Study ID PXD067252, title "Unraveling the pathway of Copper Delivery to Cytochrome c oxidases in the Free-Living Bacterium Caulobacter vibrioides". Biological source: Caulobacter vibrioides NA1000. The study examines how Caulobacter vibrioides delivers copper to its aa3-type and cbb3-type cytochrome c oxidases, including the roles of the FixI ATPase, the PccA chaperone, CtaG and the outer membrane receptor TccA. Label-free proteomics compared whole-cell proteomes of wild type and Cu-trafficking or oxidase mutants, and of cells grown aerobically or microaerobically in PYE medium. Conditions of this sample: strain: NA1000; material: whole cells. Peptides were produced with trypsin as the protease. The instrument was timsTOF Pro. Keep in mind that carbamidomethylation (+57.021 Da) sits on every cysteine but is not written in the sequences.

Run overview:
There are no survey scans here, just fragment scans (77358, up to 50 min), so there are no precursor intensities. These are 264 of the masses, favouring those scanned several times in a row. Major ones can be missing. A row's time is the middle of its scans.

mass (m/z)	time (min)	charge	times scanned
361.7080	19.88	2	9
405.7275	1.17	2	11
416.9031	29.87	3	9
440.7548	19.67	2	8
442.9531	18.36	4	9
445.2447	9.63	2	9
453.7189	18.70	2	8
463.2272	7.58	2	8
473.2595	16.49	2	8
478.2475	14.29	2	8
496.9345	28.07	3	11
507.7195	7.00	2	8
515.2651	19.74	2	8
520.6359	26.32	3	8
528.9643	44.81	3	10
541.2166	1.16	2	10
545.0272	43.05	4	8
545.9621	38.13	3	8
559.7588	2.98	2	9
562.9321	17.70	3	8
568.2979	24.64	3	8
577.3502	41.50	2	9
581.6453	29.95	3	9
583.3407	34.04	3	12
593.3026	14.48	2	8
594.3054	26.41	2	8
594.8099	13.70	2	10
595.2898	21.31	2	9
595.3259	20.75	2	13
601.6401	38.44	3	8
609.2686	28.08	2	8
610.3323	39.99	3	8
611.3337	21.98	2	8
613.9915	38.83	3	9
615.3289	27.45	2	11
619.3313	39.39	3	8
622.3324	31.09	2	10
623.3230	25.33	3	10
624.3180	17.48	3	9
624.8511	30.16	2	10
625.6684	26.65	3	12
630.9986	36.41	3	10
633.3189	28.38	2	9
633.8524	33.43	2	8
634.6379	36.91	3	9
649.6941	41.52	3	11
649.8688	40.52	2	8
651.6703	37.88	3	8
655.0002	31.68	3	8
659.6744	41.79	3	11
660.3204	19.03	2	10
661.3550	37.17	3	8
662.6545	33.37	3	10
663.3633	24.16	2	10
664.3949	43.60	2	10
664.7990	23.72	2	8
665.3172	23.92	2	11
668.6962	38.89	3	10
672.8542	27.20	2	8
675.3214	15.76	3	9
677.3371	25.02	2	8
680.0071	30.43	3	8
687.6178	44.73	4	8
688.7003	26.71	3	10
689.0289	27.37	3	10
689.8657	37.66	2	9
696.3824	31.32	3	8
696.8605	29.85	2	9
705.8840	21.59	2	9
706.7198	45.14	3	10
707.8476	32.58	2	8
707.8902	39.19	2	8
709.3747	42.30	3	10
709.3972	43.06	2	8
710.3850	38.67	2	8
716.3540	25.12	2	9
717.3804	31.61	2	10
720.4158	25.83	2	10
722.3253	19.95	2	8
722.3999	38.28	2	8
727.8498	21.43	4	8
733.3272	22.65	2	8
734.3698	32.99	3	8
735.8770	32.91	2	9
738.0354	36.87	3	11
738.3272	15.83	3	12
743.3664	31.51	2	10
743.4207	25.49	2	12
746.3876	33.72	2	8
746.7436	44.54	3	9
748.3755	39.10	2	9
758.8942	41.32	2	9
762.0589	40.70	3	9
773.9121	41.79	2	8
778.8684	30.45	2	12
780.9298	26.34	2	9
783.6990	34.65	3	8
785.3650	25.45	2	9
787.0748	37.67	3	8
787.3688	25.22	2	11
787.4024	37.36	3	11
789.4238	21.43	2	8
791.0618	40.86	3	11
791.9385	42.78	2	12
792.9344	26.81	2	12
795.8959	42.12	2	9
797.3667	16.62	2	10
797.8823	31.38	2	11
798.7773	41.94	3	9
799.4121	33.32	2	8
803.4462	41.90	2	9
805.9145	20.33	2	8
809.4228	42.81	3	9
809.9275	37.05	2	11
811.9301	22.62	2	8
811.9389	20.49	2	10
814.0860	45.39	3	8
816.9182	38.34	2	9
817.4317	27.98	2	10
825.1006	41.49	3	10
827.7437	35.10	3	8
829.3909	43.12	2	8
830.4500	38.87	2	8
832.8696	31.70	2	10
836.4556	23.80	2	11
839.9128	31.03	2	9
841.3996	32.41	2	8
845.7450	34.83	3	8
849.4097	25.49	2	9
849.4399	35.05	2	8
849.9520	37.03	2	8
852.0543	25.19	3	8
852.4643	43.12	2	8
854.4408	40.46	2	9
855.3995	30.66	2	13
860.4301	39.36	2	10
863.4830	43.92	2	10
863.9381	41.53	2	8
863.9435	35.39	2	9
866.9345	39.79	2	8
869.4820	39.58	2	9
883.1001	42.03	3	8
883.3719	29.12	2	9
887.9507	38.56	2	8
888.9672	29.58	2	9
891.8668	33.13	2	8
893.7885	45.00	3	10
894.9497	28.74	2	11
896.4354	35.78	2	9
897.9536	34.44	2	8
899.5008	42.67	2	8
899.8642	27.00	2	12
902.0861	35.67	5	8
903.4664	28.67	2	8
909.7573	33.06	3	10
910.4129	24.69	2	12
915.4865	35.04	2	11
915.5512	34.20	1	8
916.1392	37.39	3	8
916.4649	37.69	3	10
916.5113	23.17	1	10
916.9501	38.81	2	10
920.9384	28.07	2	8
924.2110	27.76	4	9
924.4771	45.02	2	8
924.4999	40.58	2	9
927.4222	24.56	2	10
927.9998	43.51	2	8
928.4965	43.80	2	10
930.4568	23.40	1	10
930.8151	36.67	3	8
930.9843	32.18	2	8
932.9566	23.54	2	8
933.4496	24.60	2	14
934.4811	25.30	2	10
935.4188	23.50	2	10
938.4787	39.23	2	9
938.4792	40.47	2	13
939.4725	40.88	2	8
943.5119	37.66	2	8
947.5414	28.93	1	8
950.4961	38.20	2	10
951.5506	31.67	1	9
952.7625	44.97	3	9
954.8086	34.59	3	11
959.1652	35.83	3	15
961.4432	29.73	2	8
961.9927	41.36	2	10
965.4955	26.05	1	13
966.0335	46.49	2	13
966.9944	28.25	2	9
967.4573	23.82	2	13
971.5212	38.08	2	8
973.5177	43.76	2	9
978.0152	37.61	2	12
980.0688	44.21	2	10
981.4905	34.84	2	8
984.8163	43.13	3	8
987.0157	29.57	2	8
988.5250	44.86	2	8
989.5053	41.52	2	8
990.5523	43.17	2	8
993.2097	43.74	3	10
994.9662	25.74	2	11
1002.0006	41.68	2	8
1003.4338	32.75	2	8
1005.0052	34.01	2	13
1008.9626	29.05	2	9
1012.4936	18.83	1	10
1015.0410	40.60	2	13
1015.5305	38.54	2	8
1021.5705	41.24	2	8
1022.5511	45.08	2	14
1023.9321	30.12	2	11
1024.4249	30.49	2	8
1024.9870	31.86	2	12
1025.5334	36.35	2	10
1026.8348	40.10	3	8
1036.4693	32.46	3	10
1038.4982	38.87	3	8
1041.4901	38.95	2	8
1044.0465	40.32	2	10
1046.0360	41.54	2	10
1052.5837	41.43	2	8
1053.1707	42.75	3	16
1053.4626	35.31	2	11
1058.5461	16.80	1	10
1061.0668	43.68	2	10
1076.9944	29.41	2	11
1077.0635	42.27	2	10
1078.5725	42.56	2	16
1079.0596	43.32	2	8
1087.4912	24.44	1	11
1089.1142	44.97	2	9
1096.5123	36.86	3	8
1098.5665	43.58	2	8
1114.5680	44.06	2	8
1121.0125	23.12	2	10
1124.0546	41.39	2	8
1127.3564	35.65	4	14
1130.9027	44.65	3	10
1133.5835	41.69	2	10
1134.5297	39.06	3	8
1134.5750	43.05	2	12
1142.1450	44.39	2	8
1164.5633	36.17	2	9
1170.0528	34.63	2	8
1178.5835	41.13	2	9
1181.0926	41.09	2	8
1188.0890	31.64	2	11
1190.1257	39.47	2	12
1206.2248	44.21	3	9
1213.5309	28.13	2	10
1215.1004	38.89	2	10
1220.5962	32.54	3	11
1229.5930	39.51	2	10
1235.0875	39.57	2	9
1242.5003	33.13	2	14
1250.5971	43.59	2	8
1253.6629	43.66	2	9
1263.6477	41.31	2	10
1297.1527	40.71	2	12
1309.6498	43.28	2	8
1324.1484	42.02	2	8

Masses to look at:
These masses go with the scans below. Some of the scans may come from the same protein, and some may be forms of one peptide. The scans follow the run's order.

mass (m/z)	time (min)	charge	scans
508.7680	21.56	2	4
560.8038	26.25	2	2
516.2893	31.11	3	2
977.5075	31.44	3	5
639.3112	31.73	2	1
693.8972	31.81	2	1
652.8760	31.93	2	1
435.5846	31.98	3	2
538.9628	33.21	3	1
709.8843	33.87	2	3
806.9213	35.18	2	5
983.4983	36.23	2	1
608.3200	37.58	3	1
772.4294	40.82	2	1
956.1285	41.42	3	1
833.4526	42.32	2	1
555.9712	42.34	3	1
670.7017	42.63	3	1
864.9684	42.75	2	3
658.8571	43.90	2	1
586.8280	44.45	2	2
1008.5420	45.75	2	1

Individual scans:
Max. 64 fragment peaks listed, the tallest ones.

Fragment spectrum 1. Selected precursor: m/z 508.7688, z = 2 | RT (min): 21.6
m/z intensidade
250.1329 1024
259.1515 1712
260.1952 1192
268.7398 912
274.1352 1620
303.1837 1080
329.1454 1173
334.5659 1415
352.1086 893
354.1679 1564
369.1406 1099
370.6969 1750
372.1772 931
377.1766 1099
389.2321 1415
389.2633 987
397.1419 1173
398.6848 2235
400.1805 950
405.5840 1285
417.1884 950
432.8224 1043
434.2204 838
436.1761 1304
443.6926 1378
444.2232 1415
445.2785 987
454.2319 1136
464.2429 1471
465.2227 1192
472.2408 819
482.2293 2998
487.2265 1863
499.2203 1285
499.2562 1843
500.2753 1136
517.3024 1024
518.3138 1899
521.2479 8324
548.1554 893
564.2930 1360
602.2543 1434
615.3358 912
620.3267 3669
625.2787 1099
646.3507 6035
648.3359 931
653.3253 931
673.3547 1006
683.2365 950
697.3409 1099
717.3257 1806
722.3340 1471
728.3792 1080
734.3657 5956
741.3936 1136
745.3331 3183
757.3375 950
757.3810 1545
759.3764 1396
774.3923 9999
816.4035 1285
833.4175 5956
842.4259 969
ID: ELQEEAGLK
P(correct): 90%
Fragment assignments:
ion	m/z
y5++	259.1515
y2	260.1952
b3-NH3	354.1679
b4-H2O	482.2293
y5-NH3	500.2753
y5	517.3024
y6	646.3507
b7	757.3375
y7-NH3	757.3810
y7	774.3923

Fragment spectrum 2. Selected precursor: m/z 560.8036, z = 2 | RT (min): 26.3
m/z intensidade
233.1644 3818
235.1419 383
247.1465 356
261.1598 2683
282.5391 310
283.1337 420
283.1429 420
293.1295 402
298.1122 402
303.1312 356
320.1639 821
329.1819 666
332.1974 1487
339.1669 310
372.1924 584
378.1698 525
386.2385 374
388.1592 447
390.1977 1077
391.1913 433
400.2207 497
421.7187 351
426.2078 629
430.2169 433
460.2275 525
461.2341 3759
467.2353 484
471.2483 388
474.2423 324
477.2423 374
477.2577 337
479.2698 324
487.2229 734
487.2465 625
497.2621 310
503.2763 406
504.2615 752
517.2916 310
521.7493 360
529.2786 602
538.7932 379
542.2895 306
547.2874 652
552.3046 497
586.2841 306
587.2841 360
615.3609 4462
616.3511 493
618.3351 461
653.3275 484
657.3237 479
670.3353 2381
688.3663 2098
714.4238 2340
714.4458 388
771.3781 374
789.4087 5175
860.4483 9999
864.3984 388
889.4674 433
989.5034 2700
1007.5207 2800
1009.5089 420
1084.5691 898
ID: IFATQVAADGK
P(correct): 99%
Fragment assignments:
ion	m/z
a2	233.1644
b2	261.1598
internal-TQV	329.1819
b3	332.1974
y4-H2O	372.1924
y4	390.1977
internal-ATQV	400.2207
y9-H2O++	421.7187
y5	461.2341
y10++	504.2615
y6-H2O	542.2895
y7	688.3663
y8	789.4087
y9	860.4483
y10-H2O	989.5034
y10	1007.5207

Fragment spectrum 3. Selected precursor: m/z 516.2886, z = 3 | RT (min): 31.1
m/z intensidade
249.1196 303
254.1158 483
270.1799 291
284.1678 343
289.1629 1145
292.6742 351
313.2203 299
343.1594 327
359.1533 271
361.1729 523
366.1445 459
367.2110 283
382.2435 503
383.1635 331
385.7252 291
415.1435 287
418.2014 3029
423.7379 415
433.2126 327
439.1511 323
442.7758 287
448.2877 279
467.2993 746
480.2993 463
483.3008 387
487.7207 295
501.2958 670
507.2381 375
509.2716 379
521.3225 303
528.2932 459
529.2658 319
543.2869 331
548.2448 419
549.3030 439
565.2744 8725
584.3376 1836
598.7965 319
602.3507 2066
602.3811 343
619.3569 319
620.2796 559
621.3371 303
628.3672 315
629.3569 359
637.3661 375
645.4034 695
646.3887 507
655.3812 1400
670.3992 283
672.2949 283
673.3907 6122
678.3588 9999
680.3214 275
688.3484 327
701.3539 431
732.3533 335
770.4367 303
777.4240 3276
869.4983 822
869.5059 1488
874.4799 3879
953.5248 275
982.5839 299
ID: KIASTTAPVIFENR
P(correct): 99%
Fragment assignments:
ion	m/z
y2	289.1629
b6-H2O++	292.6742
b3	313.2203
internal-ASTT	361.1729
b4-H2O	382.2435
b8++	385.7252
y3	418.2014
b5-H2O	483.3008
b5	501.2958
y4-NH3	548.2448
y4	565.2744
b6-H2O	584.3376
b6	602.3507
b12-NH3++	621.3371
b7-H2O	655.3812
b7	673.3907
y5	678.3588
b8	770.4367
y6	777.4240
b9	869.5059
y7	874.4799
b10	982.5839

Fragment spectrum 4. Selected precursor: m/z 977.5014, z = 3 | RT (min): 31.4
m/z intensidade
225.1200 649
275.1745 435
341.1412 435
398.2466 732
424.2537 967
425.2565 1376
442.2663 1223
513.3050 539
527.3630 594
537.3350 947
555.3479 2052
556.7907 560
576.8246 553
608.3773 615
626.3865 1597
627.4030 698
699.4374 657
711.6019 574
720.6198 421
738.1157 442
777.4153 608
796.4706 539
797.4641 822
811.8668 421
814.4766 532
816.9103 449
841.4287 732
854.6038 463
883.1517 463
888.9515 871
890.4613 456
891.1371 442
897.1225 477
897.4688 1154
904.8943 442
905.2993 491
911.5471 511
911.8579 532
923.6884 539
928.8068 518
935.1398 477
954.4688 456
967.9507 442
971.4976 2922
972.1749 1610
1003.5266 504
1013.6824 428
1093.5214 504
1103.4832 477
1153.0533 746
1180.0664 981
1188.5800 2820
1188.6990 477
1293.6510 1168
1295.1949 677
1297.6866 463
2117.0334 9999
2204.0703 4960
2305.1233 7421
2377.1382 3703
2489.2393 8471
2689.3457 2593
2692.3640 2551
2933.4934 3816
ID: LQTVIATSPENPAGDPNIRPQQAGEAAGK
P(correct): 90%
Fragment assignments:
ion	m/z
b2-NH3	225.1200
y3	275.1745
b4-H2O	424.2537
b4	442.2663
b5-H2O	537.3350
b5	555.3479
y11++	556.7907
b6-H2O	608.3773
b6	626.3865
b8	814.4766
y18++	888.9515
y27+++	897.1225
parent-H2O+++	971.4976
y22-H2O++	1093.5214
y23++	1153.0533
y24-NH3++	1180.0664
y24++	1188.5800
y21	2117.0334
y22	2204.0703
y23	2305.1233
y25	2489.2393
y27	2689.3457

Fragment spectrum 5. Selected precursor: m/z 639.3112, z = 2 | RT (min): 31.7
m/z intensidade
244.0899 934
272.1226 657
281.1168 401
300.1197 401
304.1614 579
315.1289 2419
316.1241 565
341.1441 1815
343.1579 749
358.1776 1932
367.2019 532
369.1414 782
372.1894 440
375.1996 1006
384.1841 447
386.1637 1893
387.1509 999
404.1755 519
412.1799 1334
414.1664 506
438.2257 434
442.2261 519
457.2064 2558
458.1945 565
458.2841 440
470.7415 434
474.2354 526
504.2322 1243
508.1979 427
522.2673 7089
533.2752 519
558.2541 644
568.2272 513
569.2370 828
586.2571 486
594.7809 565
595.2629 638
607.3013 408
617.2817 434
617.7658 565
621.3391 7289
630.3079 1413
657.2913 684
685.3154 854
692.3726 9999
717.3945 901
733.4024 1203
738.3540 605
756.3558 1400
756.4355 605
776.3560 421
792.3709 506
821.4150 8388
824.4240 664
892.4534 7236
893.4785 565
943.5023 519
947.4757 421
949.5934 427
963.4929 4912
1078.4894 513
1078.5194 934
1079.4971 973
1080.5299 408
ID: AGADAAEAVFAER
P(correct): 99%
Fragment assignments:
ion	m/z
internal-AAE	272.1226
y2	304.1614
b4	315.1289
y3-NH3	358.1776
y3	375.1996
b5	386.1637
internal-DAAE	387.1509
b6	457.2064
y4	522.2673
a7	558.2541
b7	586.2571
y12-H2O++	594.7809
y5	621.3391
parent-H2O++	630.3079
b8	657.2913
y6	692.3726
b9-H2O	738.3540
b9	756.3558
y7	821.4150
y8	892.4534
y9	963.4929
y10	1078.5194

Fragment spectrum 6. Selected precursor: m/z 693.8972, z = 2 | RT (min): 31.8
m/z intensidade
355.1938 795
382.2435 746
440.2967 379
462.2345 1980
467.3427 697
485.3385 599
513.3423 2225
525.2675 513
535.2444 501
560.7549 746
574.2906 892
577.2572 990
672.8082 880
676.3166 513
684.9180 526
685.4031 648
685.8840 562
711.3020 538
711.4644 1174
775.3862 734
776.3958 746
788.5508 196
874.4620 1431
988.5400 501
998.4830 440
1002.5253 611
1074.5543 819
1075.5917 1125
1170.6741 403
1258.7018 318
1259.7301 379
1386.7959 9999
ID: KALSLVVVDGETR
P(correct): 90%
Fragment assignments:
ion	m/z
b4-H2O	382.2435
y4	462.2345
b5	513.3423
y5	577.2572
y6	676.3166
b7	711.4644
y7	775.3862
y8	874.4620
y12	1258.7018
parent	1386.7959

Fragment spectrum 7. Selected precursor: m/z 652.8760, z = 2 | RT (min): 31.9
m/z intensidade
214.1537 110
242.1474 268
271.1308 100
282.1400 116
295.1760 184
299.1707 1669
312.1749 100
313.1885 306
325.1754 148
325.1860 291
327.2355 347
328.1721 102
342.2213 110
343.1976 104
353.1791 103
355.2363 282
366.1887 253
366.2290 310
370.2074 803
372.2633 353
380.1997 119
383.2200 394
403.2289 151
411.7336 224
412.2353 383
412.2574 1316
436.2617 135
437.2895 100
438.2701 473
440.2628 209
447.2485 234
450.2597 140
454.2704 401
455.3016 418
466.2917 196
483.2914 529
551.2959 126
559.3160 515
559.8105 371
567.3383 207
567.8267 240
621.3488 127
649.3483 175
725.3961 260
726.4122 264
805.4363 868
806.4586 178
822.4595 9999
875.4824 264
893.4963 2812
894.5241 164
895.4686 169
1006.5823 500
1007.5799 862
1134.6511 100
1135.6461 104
ID: GIQLAPASALAHR
P(correct): 99%
Fragment assignments:
ion	m/z
b3-NH3	282.1400
b3	299.1707
y2	312.1749
internal-QLA	313.1885
internal-ASAL	343.1976
internal-IQL	355.2363
y3-NH3	366.1887
y3	383.2200
y8++	411.7336
b4	412.2574
y9++	447.2485
a5	455.3016
b5	483.2914
y11-NH3++	559.3160
y5	567.3383
y11++	567.8267
y7	725.3961
y8-NH3	805.4363
y8	822.4595
y9-H2O	875.4824
y9	893.4963
y10	1006.5823
y11	1134.6511
y11 isotope	1135.6461

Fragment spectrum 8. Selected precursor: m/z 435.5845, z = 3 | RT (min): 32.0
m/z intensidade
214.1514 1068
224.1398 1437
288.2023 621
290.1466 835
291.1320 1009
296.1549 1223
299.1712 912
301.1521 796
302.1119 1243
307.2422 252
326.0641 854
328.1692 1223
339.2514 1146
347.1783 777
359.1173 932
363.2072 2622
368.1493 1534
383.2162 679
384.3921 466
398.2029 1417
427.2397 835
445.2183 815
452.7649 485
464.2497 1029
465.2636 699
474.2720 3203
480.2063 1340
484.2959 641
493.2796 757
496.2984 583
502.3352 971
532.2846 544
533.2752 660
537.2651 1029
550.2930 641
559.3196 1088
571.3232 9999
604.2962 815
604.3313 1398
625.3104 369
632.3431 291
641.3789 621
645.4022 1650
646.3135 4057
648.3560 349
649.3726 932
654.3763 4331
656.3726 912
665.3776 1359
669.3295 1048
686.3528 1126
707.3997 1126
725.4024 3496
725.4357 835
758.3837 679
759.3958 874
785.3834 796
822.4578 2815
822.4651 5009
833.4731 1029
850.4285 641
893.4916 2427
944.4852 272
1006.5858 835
The same neutral mass as scan 7, at another charge and at about the same time. The peaks in common include scan 7's b3, y3, y7, y8, y9 and y10.
ID: GIQLAPASALAHR
P(correct): 99%
Fragment assignments:
ion	m/z
b3	299.1712
y7++	363.2072
y3	383.2162
y4	496.2984
y11-NH3++	559.3196
y6	654.3763
y7-H2O	707.3997
y7	725.4024
y8	822.4578
y9	893.4916
y10	1006.5858

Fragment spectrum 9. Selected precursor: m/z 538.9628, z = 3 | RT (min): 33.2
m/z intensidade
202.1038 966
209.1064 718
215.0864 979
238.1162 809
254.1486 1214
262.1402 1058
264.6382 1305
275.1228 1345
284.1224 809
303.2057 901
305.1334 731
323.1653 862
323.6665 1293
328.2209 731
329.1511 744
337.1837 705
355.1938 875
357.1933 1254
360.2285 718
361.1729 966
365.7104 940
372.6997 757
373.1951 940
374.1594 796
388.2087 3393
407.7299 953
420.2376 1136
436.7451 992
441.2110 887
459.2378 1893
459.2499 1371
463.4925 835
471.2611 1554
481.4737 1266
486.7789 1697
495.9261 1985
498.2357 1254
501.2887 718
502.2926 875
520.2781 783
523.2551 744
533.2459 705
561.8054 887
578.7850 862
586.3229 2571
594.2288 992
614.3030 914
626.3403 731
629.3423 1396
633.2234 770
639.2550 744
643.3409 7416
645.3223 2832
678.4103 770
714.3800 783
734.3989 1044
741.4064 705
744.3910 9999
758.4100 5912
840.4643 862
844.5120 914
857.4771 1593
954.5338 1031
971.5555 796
ID: LHHAWLLTGPEGVGK
P(correct): 99%
Fragment assignments:
ion	m/z
internal-HA	209.1064
y3	303.2057
b5++	323.1653
y4	360.2285
y8++	372.6997
b3	388.2087
y9-H2O++	420.2376
b4	459.2499
y5-H2O	471.2611
b8++	486.7789
y6	586.3229
y7	643.3409
b5	645.3223
y8	744.3910
b6	758.4100
y9	857.4771
b8-H2O	954.5338

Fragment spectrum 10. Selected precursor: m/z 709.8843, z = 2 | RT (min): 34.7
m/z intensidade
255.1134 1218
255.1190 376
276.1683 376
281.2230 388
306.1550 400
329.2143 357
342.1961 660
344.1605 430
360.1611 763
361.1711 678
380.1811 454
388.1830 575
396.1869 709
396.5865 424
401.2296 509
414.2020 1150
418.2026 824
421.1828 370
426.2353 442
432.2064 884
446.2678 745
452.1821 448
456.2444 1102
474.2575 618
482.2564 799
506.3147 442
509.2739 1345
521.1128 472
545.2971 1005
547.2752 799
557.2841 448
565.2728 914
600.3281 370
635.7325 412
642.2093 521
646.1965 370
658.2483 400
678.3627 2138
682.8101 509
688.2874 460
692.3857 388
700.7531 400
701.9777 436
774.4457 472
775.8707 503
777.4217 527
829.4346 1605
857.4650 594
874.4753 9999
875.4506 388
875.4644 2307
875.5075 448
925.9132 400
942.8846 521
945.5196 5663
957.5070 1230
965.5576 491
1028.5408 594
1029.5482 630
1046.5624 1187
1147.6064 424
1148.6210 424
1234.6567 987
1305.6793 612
Relative to scan 3, this peptide measures about 128.09 Da lighter. Recurring here: scan 3's y3, y4, y5, y6 and y7. Moved by the same mass: that scan's b6 to 474.2575 (b5 here), b7 to 545.2971 (b6 here).
ID: IASTTAPVIFENR
P(correct): 99%
Fragment assignments:
ion	m/z
internal-ASTT	361.1711
y3	418.2026
b5-H2O	456.2444
b5	474.2575
b6	545.2971
y4	565.2728
y5	678.3627
y6	777.4217
y7-NH3	857.4650
y7	874.4753
y8	945.5196
y9-H2O	1028.5408
y9-NH3	1029.5482
y9	1046.5624
y10	1147.6064
y11	1234.6567
y12	1305.6793

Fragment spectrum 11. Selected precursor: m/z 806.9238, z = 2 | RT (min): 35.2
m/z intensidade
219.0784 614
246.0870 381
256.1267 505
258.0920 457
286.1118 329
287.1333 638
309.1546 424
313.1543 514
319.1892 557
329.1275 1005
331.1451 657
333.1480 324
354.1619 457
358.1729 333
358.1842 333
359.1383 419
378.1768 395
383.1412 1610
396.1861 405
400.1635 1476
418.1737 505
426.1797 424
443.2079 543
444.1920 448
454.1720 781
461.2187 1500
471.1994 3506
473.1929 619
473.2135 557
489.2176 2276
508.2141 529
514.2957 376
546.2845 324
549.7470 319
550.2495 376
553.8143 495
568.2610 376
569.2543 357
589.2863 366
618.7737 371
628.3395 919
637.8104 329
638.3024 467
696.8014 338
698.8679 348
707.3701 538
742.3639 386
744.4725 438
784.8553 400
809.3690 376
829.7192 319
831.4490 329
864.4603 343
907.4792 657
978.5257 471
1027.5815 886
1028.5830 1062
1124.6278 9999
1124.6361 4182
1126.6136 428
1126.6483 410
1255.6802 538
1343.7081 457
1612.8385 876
ID: GAAASMPPADAGILATAK
P(correct): 90%
Fragment assignments:
ion	m/z
internal-SM	219.0784
b5	358.1729
a6	461.2187
b6-H2O	471.1994
b6	489.2176
y11++	514.2957
y12-H2O++	553.8143
b7-H2O	568.2610
y13++	628.3395
y15-NH3++	698.8679
y15++	707.3701
y8	744.4725
y11	1027.5815
y11 isotope	1028.5830
y12	1124.6278
y13	1255.6802
parent	1612.8385

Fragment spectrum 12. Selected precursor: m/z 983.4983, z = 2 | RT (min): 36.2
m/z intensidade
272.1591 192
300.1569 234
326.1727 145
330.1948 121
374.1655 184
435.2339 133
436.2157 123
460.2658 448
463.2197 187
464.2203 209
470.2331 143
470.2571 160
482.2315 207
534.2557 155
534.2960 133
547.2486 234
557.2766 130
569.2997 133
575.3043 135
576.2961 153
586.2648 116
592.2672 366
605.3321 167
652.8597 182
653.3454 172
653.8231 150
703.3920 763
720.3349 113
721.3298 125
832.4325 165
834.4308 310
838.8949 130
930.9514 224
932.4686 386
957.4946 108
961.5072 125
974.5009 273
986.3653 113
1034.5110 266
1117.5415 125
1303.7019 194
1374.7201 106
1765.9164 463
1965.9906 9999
ID: AEVYEAGLVTTEKDWVR
P(correct): 99%
Fragment assignments:
ion	m/z
a3	272.1591
b3	300.1569
y3	460.2658
b4	463.2197
y4-H2O	557.2766
y4	575.3043
b5	592.2672
y5	703.3920
y6	832.4325
b9	932.4686
parent-H2O++	974.5009
y8	1034.5110
y11	1303.7019
y12	1374.7201
y15	1765.9164
parent	1965.9906

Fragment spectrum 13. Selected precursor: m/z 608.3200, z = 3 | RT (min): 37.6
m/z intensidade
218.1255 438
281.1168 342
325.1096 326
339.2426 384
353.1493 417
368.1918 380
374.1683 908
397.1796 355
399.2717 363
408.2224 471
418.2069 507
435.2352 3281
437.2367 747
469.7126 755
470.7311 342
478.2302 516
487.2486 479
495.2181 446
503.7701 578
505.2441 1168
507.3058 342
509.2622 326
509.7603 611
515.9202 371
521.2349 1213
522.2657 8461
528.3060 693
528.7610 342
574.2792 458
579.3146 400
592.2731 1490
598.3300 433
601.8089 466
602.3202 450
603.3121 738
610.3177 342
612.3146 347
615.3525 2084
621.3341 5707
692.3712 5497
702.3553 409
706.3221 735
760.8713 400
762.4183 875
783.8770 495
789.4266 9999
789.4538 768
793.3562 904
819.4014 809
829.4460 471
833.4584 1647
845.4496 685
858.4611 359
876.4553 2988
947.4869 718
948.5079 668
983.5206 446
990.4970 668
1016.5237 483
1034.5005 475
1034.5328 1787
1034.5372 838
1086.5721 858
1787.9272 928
ID: KLPEFFANSPAVSPYR
P(correct): 99%
Fragment assignments:
ion	m/z
y3++	218.1255
b3	339.2426
internal-PEF	374.1683
b7-H2O++	408.2224
y3-NH3	418.2069
y3	435.2352
y9-NH3++	487.2486
y4-NH3	505.2441
b9-NH3++	509.2622
y4	522.2657
internal-PEFFA	592.2731
b5-NH3	598.3300
b11++	601.8089
parent-H2O+++	602.3202
b5	615.3525
y5	621.3341
y6	692.3712
internal-PEFFAN	706.3221
b6	762.4183
y7	789.4266
b7	833.4584
y8	876.4553
b8	947.4869
y9	990.4970
b9-H2O	1016.5237
b9	1034.5328

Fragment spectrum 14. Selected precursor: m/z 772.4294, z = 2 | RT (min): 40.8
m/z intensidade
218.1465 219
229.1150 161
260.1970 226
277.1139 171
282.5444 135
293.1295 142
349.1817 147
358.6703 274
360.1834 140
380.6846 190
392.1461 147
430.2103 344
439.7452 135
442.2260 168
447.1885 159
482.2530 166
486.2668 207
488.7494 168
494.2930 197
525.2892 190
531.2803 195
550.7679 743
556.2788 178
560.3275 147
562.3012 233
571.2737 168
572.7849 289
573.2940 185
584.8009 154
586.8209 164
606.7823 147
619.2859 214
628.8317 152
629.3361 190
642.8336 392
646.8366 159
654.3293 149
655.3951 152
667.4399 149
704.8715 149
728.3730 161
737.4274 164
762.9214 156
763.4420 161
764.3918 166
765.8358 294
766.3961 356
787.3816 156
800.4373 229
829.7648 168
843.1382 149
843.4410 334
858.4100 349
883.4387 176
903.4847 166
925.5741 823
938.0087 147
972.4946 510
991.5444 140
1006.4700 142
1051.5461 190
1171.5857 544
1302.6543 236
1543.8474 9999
ID: ARFEDPAALEALLK
P(correct): 90%
Fragment assignments:
ion	m/z
y2	260.1970
b10++	550.7679
b5	619.2859
b12++	642.8336
b7	787.3816
b8	858.4100
y9	925.5741
b11	1171.5857
parent	1543.8474

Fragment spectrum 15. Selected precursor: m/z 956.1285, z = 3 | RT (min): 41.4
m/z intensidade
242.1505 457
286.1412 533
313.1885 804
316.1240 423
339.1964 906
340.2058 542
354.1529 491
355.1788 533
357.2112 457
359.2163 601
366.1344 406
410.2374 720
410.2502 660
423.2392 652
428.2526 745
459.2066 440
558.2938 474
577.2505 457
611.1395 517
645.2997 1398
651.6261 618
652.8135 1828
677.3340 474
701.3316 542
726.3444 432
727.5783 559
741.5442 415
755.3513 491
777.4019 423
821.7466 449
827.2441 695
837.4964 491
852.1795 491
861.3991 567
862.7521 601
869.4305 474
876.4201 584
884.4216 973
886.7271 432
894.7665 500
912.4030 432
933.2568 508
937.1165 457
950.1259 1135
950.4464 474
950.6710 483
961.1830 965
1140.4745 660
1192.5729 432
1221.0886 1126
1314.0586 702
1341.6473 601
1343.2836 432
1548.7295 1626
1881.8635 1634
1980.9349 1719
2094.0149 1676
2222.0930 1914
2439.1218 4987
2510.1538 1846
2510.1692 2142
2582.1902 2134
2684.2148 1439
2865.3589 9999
ID: ALTAAGCQLVDFAPFPDHGAYSESTLK
P(correct): 90%
Fragment assignments:
ion	m/z
b4-H2O	339.1964
b4	357.2112
b5-H2O	410.2374
b5	428.2526
b7	645.2997
y12++	652.8135
y13++	726.3444
b8-H2O	755.3513
b9-NH3	869.4305
parent-H2O+++	950.1259
parent-NH3+++	950.4464
y25++	1341.6473
y14	1548.7295
y17	1881.8635
y18	1980.9349
y19	2094.0149
y20	2222.0930
y22	2439.1218
y23	2510.1692

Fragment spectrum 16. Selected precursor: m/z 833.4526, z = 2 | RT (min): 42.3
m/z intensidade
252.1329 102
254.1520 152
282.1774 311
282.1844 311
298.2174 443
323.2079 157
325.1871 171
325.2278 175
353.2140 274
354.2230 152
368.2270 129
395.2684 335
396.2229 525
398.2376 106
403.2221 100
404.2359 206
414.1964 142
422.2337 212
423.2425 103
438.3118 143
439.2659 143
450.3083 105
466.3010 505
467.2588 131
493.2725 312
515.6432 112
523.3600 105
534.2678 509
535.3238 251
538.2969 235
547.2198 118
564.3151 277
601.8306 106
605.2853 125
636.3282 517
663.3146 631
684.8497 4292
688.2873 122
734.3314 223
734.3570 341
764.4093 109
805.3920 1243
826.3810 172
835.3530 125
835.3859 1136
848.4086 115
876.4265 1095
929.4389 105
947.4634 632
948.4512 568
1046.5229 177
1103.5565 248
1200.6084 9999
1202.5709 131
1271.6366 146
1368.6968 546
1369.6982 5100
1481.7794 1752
ID: LAIPAPGVAAAAEMVER
P(correct): 99%
Fragment assignments:
ion	m/z
internal-PGV	254.1520
internal-AIP	282.1844
b3	298.2174
internal-APGV	325.1871
b4	395.2684
internal-PGVAA	396.2229
y3	403.2221
a5	438.3118
b5	466.3010
internal-PGVAAA	467.2588
y4	534.2678
y13++	636.3282
y5	663.3146
y14++	684.8497
y6	734.3570
y7	805.3920
y8	876.4265
y9-H2O	929.4389
y9	947.4634
y10	1046.5229
y11	1103.5565
y12	1200.6084
y13	1271.6366
y14	1368.6968
y15	1481.7794

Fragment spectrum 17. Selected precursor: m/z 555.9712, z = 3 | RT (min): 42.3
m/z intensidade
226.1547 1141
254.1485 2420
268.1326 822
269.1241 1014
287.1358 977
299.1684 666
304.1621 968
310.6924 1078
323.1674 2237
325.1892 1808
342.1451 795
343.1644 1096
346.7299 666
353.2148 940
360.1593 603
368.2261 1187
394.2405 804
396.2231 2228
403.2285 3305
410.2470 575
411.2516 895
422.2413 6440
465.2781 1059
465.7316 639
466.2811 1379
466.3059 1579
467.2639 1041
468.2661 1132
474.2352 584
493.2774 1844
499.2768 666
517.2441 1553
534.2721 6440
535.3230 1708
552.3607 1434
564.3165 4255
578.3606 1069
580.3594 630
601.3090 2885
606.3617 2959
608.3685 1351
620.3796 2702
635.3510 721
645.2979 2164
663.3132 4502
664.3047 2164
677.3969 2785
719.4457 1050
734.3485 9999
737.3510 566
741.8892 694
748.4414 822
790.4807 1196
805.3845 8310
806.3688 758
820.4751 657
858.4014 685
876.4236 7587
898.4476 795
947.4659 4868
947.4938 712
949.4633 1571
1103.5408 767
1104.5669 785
Same neutral mass as scan 16, at another charge and at about the same time. Recurring here: that scan's y3, y4, y5, y6, y7, y8, y9 and y11.
ID: LAIPAPGVAAAAEMVER
P(correct): 99%
Fragment assignments:
ion	m/z
internal-PGV	254.1485
y2-NH3	287.1358
y2	304.1621
internal-APGV	325.1892
internal-AAAE	343.1644
internal-EMV	360.1593
internal-PGVAA	396.2231
y3	403.2285
internal-PAPGV	422.2413
b5	466.3059
internal-PGVAAA	467.2639
y9++	474.2352
internal-PAPGVA	493.2774
y4-NH3	517.2441
y4	534.2721
b7	620.3796
y5-H2O	645.2979
y5	663.3132
b8	719.4457
y6	734.3485
b9	790.4807
y7	805.3845
y8-H2O	858.4014
y8	876.4236
y9	947.4659
y11	1103.5408

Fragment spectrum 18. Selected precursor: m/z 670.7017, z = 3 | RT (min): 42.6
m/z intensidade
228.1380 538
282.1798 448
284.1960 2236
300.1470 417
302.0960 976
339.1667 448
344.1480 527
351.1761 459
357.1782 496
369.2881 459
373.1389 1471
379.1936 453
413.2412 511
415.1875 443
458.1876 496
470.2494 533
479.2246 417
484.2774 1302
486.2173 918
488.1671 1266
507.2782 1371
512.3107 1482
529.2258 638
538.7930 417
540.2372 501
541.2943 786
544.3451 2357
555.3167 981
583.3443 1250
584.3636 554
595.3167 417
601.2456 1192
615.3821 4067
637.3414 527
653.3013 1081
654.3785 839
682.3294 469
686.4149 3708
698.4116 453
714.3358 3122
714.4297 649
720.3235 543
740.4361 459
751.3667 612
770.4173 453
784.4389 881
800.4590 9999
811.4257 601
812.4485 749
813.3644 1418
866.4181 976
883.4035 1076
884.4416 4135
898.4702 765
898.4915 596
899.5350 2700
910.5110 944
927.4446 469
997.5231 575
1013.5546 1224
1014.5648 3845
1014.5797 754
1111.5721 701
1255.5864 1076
ID: VAIIDAADDLNVNAANAVLK
P(correct): 99%
Fragment assignments:
ion	m/z
b3	284.1960
internal-ADD	302.0960
internal-DDL	344.1480
internal-AIID	413.2412
internal-DDLN	458.1876
b5	512.3107
y5	544.3451
y11-NH3++	555.3167
b6	583.3443
y6	615.3821
b7	654.3785
y7	686.4149
y8	800.4590
b9-H2O	866.4181
b9	884.4416
y9	899.5350
b10	997.5231
y10	1013.5546
b11	1111.5721

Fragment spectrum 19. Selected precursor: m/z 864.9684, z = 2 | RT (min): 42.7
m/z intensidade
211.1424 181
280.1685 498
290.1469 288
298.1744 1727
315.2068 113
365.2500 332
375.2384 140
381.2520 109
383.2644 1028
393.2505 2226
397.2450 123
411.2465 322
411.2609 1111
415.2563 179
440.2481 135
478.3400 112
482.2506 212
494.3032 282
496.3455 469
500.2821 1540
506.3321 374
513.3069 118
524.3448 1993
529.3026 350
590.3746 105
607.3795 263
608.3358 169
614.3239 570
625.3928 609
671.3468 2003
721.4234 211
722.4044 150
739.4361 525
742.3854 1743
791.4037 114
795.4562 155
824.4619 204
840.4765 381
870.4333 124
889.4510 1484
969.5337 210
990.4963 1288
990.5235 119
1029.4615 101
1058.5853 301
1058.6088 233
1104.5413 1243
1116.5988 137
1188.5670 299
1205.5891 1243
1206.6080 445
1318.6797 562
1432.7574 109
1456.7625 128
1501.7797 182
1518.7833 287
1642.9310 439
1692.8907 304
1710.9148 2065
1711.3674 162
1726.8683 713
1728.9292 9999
ID: PLSIITNTFAGNPLDR
P(correct): 99%
Fragment assignments:
ion	m/z
b2	211.1424
b3-H2O	280.1685
y2	290.1469
b3	298.1744
a4	383.2644
b4-H2O	393.2505
b4	411.2609
internal-SIIT	415.2563
a5	496.3455
y4	500.2821
b5-H2O	506.3321
b5	524.3448
b6-H2O	607.3795
y5	614.3239
b6	625.3928
y6	671.3468
b7-H2O	721.4234
b7-NH3	722.4044
b7	739.4361
y7	742.3854
b8	840.4765
y8	889.4510
b9-H2O	969.5337
y9	990.4963
b10	1058.5853
y10	1104.5413
y11-NH3	1188.5670
y11	1205.5891
y12	1318.6797
y14-NH3	1501.7797
y14	1518.7833
parent	1728.9292

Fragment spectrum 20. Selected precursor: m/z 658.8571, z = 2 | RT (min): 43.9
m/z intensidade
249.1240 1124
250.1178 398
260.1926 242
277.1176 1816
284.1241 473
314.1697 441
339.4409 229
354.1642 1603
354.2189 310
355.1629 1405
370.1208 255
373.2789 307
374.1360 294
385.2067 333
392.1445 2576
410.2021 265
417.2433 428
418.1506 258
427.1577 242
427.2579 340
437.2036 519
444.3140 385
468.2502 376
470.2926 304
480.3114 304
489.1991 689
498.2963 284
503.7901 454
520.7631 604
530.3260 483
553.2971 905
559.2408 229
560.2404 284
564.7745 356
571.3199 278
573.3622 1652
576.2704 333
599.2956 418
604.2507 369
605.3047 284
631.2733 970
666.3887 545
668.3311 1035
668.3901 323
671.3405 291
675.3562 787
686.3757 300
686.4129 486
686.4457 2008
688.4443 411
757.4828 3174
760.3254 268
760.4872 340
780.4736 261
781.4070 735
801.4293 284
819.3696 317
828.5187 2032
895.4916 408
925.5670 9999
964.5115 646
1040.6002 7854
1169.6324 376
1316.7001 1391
Relative to scan 14, this peptide measures about 227.14 Da lighter. The peaks in common include scan 14's y2 and y9. Shifted by that mass: scan 14's b5 to 392.1445 (b3 here), b7 to 560.2404 (b5 here), b8 to 631.2733 (b6 here).
ID: FEDPAALEALLK
P(correct): 99%
Fragment assignments:
ion	m/z
a2	249.1240
y2	260.1926
b2	277.1176
internal-DPA	284.1241
internal-ALE	314.1697
internal-DPAA	355.1629
y3	373.2789
b3-H2O	374.1360
internal-AALE	385.2067
b3	392.1445
internal-LEAL	427.2579
y4	444.3140
b4	489.1991
internal-PAALEA	553.2971
b5	560.2404
y5	573.3622
b6	631.2733
y6	686.4457
y7	757.4828
y8	828.5187
y9	925.5670
y10	1040.6002
y11	1169.6324

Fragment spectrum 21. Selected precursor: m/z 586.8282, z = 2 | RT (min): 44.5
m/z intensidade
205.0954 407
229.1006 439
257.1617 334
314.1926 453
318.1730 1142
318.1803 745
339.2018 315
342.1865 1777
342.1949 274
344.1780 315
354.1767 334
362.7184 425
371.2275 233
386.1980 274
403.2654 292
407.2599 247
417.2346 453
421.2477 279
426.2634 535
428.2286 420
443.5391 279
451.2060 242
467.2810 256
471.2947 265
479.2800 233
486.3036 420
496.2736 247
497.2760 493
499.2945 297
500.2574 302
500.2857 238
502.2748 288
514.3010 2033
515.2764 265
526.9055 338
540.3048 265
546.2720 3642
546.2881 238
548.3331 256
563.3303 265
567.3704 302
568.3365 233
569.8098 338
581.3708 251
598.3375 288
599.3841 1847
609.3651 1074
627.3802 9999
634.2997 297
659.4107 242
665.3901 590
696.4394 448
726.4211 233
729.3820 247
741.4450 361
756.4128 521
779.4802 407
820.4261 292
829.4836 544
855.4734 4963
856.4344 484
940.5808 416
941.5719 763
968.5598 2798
ID: not identified

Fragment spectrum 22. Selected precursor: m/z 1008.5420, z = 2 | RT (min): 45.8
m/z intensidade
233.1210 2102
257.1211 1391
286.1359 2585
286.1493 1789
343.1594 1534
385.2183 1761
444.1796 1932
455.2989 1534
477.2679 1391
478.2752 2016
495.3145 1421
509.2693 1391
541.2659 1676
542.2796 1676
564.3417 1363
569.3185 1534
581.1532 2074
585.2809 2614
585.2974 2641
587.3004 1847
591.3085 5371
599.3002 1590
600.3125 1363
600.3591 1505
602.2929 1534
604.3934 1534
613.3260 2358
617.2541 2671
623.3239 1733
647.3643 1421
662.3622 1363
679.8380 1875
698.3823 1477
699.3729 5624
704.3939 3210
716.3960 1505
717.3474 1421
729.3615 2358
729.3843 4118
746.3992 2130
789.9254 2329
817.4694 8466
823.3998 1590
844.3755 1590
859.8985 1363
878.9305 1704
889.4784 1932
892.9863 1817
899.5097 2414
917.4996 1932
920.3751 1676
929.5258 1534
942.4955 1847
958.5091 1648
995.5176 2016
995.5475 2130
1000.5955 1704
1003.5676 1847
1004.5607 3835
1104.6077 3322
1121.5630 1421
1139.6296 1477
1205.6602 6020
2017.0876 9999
ID: ALIEDGVLTTWLLNTSAAK
P(correct): 90%
Fragment assignments:
ion	m/z
y5	477.2679
b5	542.2796
y6	591.3085
b6	599.3002
b7	698.3823
y7	704.3939
y8	817.4694
b10-H2O	995.5475
y9	1003.5676
y10	1104.6077
y11	1205.6602

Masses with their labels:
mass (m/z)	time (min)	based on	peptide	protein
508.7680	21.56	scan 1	ELQEEAGLK	NAD(+) diphosphatase (A0A0H3C5J2)
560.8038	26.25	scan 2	IFATQVAADGK	DNA polymerase III, delta' subunit (A0A0H3C919)
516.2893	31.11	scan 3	KIASTTAPVIFENR	Zn-dependent protease family protein (A0A0H3C495)
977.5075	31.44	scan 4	LQTVIATSPENPAGDPNIRPQQAGEAAGK	Uncharacterized protein (A0A0H3C8G3)
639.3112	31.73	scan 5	AGADAAEAVFAER	Zn-dependent protease family protein (A0A0H3C495)
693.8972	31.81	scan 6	KALSLVVVDGETR	lpxK
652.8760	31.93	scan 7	GIQLAPASALAHR	cpaM
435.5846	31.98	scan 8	GIQLAPASALAHR	cpaM
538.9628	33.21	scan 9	LHHAWLLTGPEGVGK	DNA polymerase III, delta' subunit (A0A0H3C919)
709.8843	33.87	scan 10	IASTTAPVIFENR	Zn-dependent protease family protein (A0A0H3C495)
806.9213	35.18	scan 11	GAAASMPPADAGILATAK	NAD(+) diphosphatase (A0A0H3C5J2)
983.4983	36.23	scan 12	AEVYEAGLVTTEKDWVR	lpxK
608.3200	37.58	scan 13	KLPEFFANSPAVSPYR	DNA polymerase III, delta' subunit (A0A0H3C919)
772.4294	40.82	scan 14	ARFEDPAALEALLK	lpxK
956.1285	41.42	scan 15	ALTAAGCQLVDFAPFPDHGAYSESTLK	lpxK
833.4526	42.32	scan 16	LAIPAPGVAAAAEMVER	DNA polymerase III, delta' subunit (A0A0H3C919)
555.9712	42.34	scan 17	LAIPAPGVAAAAEMVER	DNA polymerase III, delta' subunit (A0A0H3C919)
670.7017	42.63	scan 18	VAIIDAADDLNVNAANAVLK	DNA polymerase III, delta' subunit (A0A0H3C919)
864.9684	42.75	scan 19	PLSIITNTFAGNPLDR	NAD(+) diphosphatase (A0A0H3C5J2)
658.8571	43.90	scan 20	FEDPAALEALLK	lpxK
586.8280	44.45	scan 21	no label	-
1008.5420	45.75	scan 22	ALIEDGVLTTWLLNTSAAK	Zn-dependent protease family protein (A0A0H3C495)

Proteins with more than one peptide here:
- Scans 1, 11 and 19: 3 peptides of NAD(+) diphosphatase (CCNA_00267, A0A0H3C5J2). These scans cover residues 2-17, 120-137 and 225-233 of its 313 residues.
- Scans 2, 9, 13, 16, 17 and 18: 5 peptides of DNA polymerase III, delta' subunit (CCNA_01899, A0A0H3C919). These scans cover residues 33-47, 113-148, 180-196 and 278-288 of its 336 residues.
- Scans 3, 5, 10 and 22: 4 peptides of Zn-dependent protease family protein (CCNA_00311, A0A0H3C495). These scans cover residues 16-28, 223-236 and 302-320 of its 443 residues.
- Scans 6, 12, 14, 15 and 20: 5 peptides of Tetraacyldisaccharide 4'-kinase (lpxK, B8GYH3). These scans cover residues 156-168, 254-280, 286-302 and 318-331 of its 335 residues.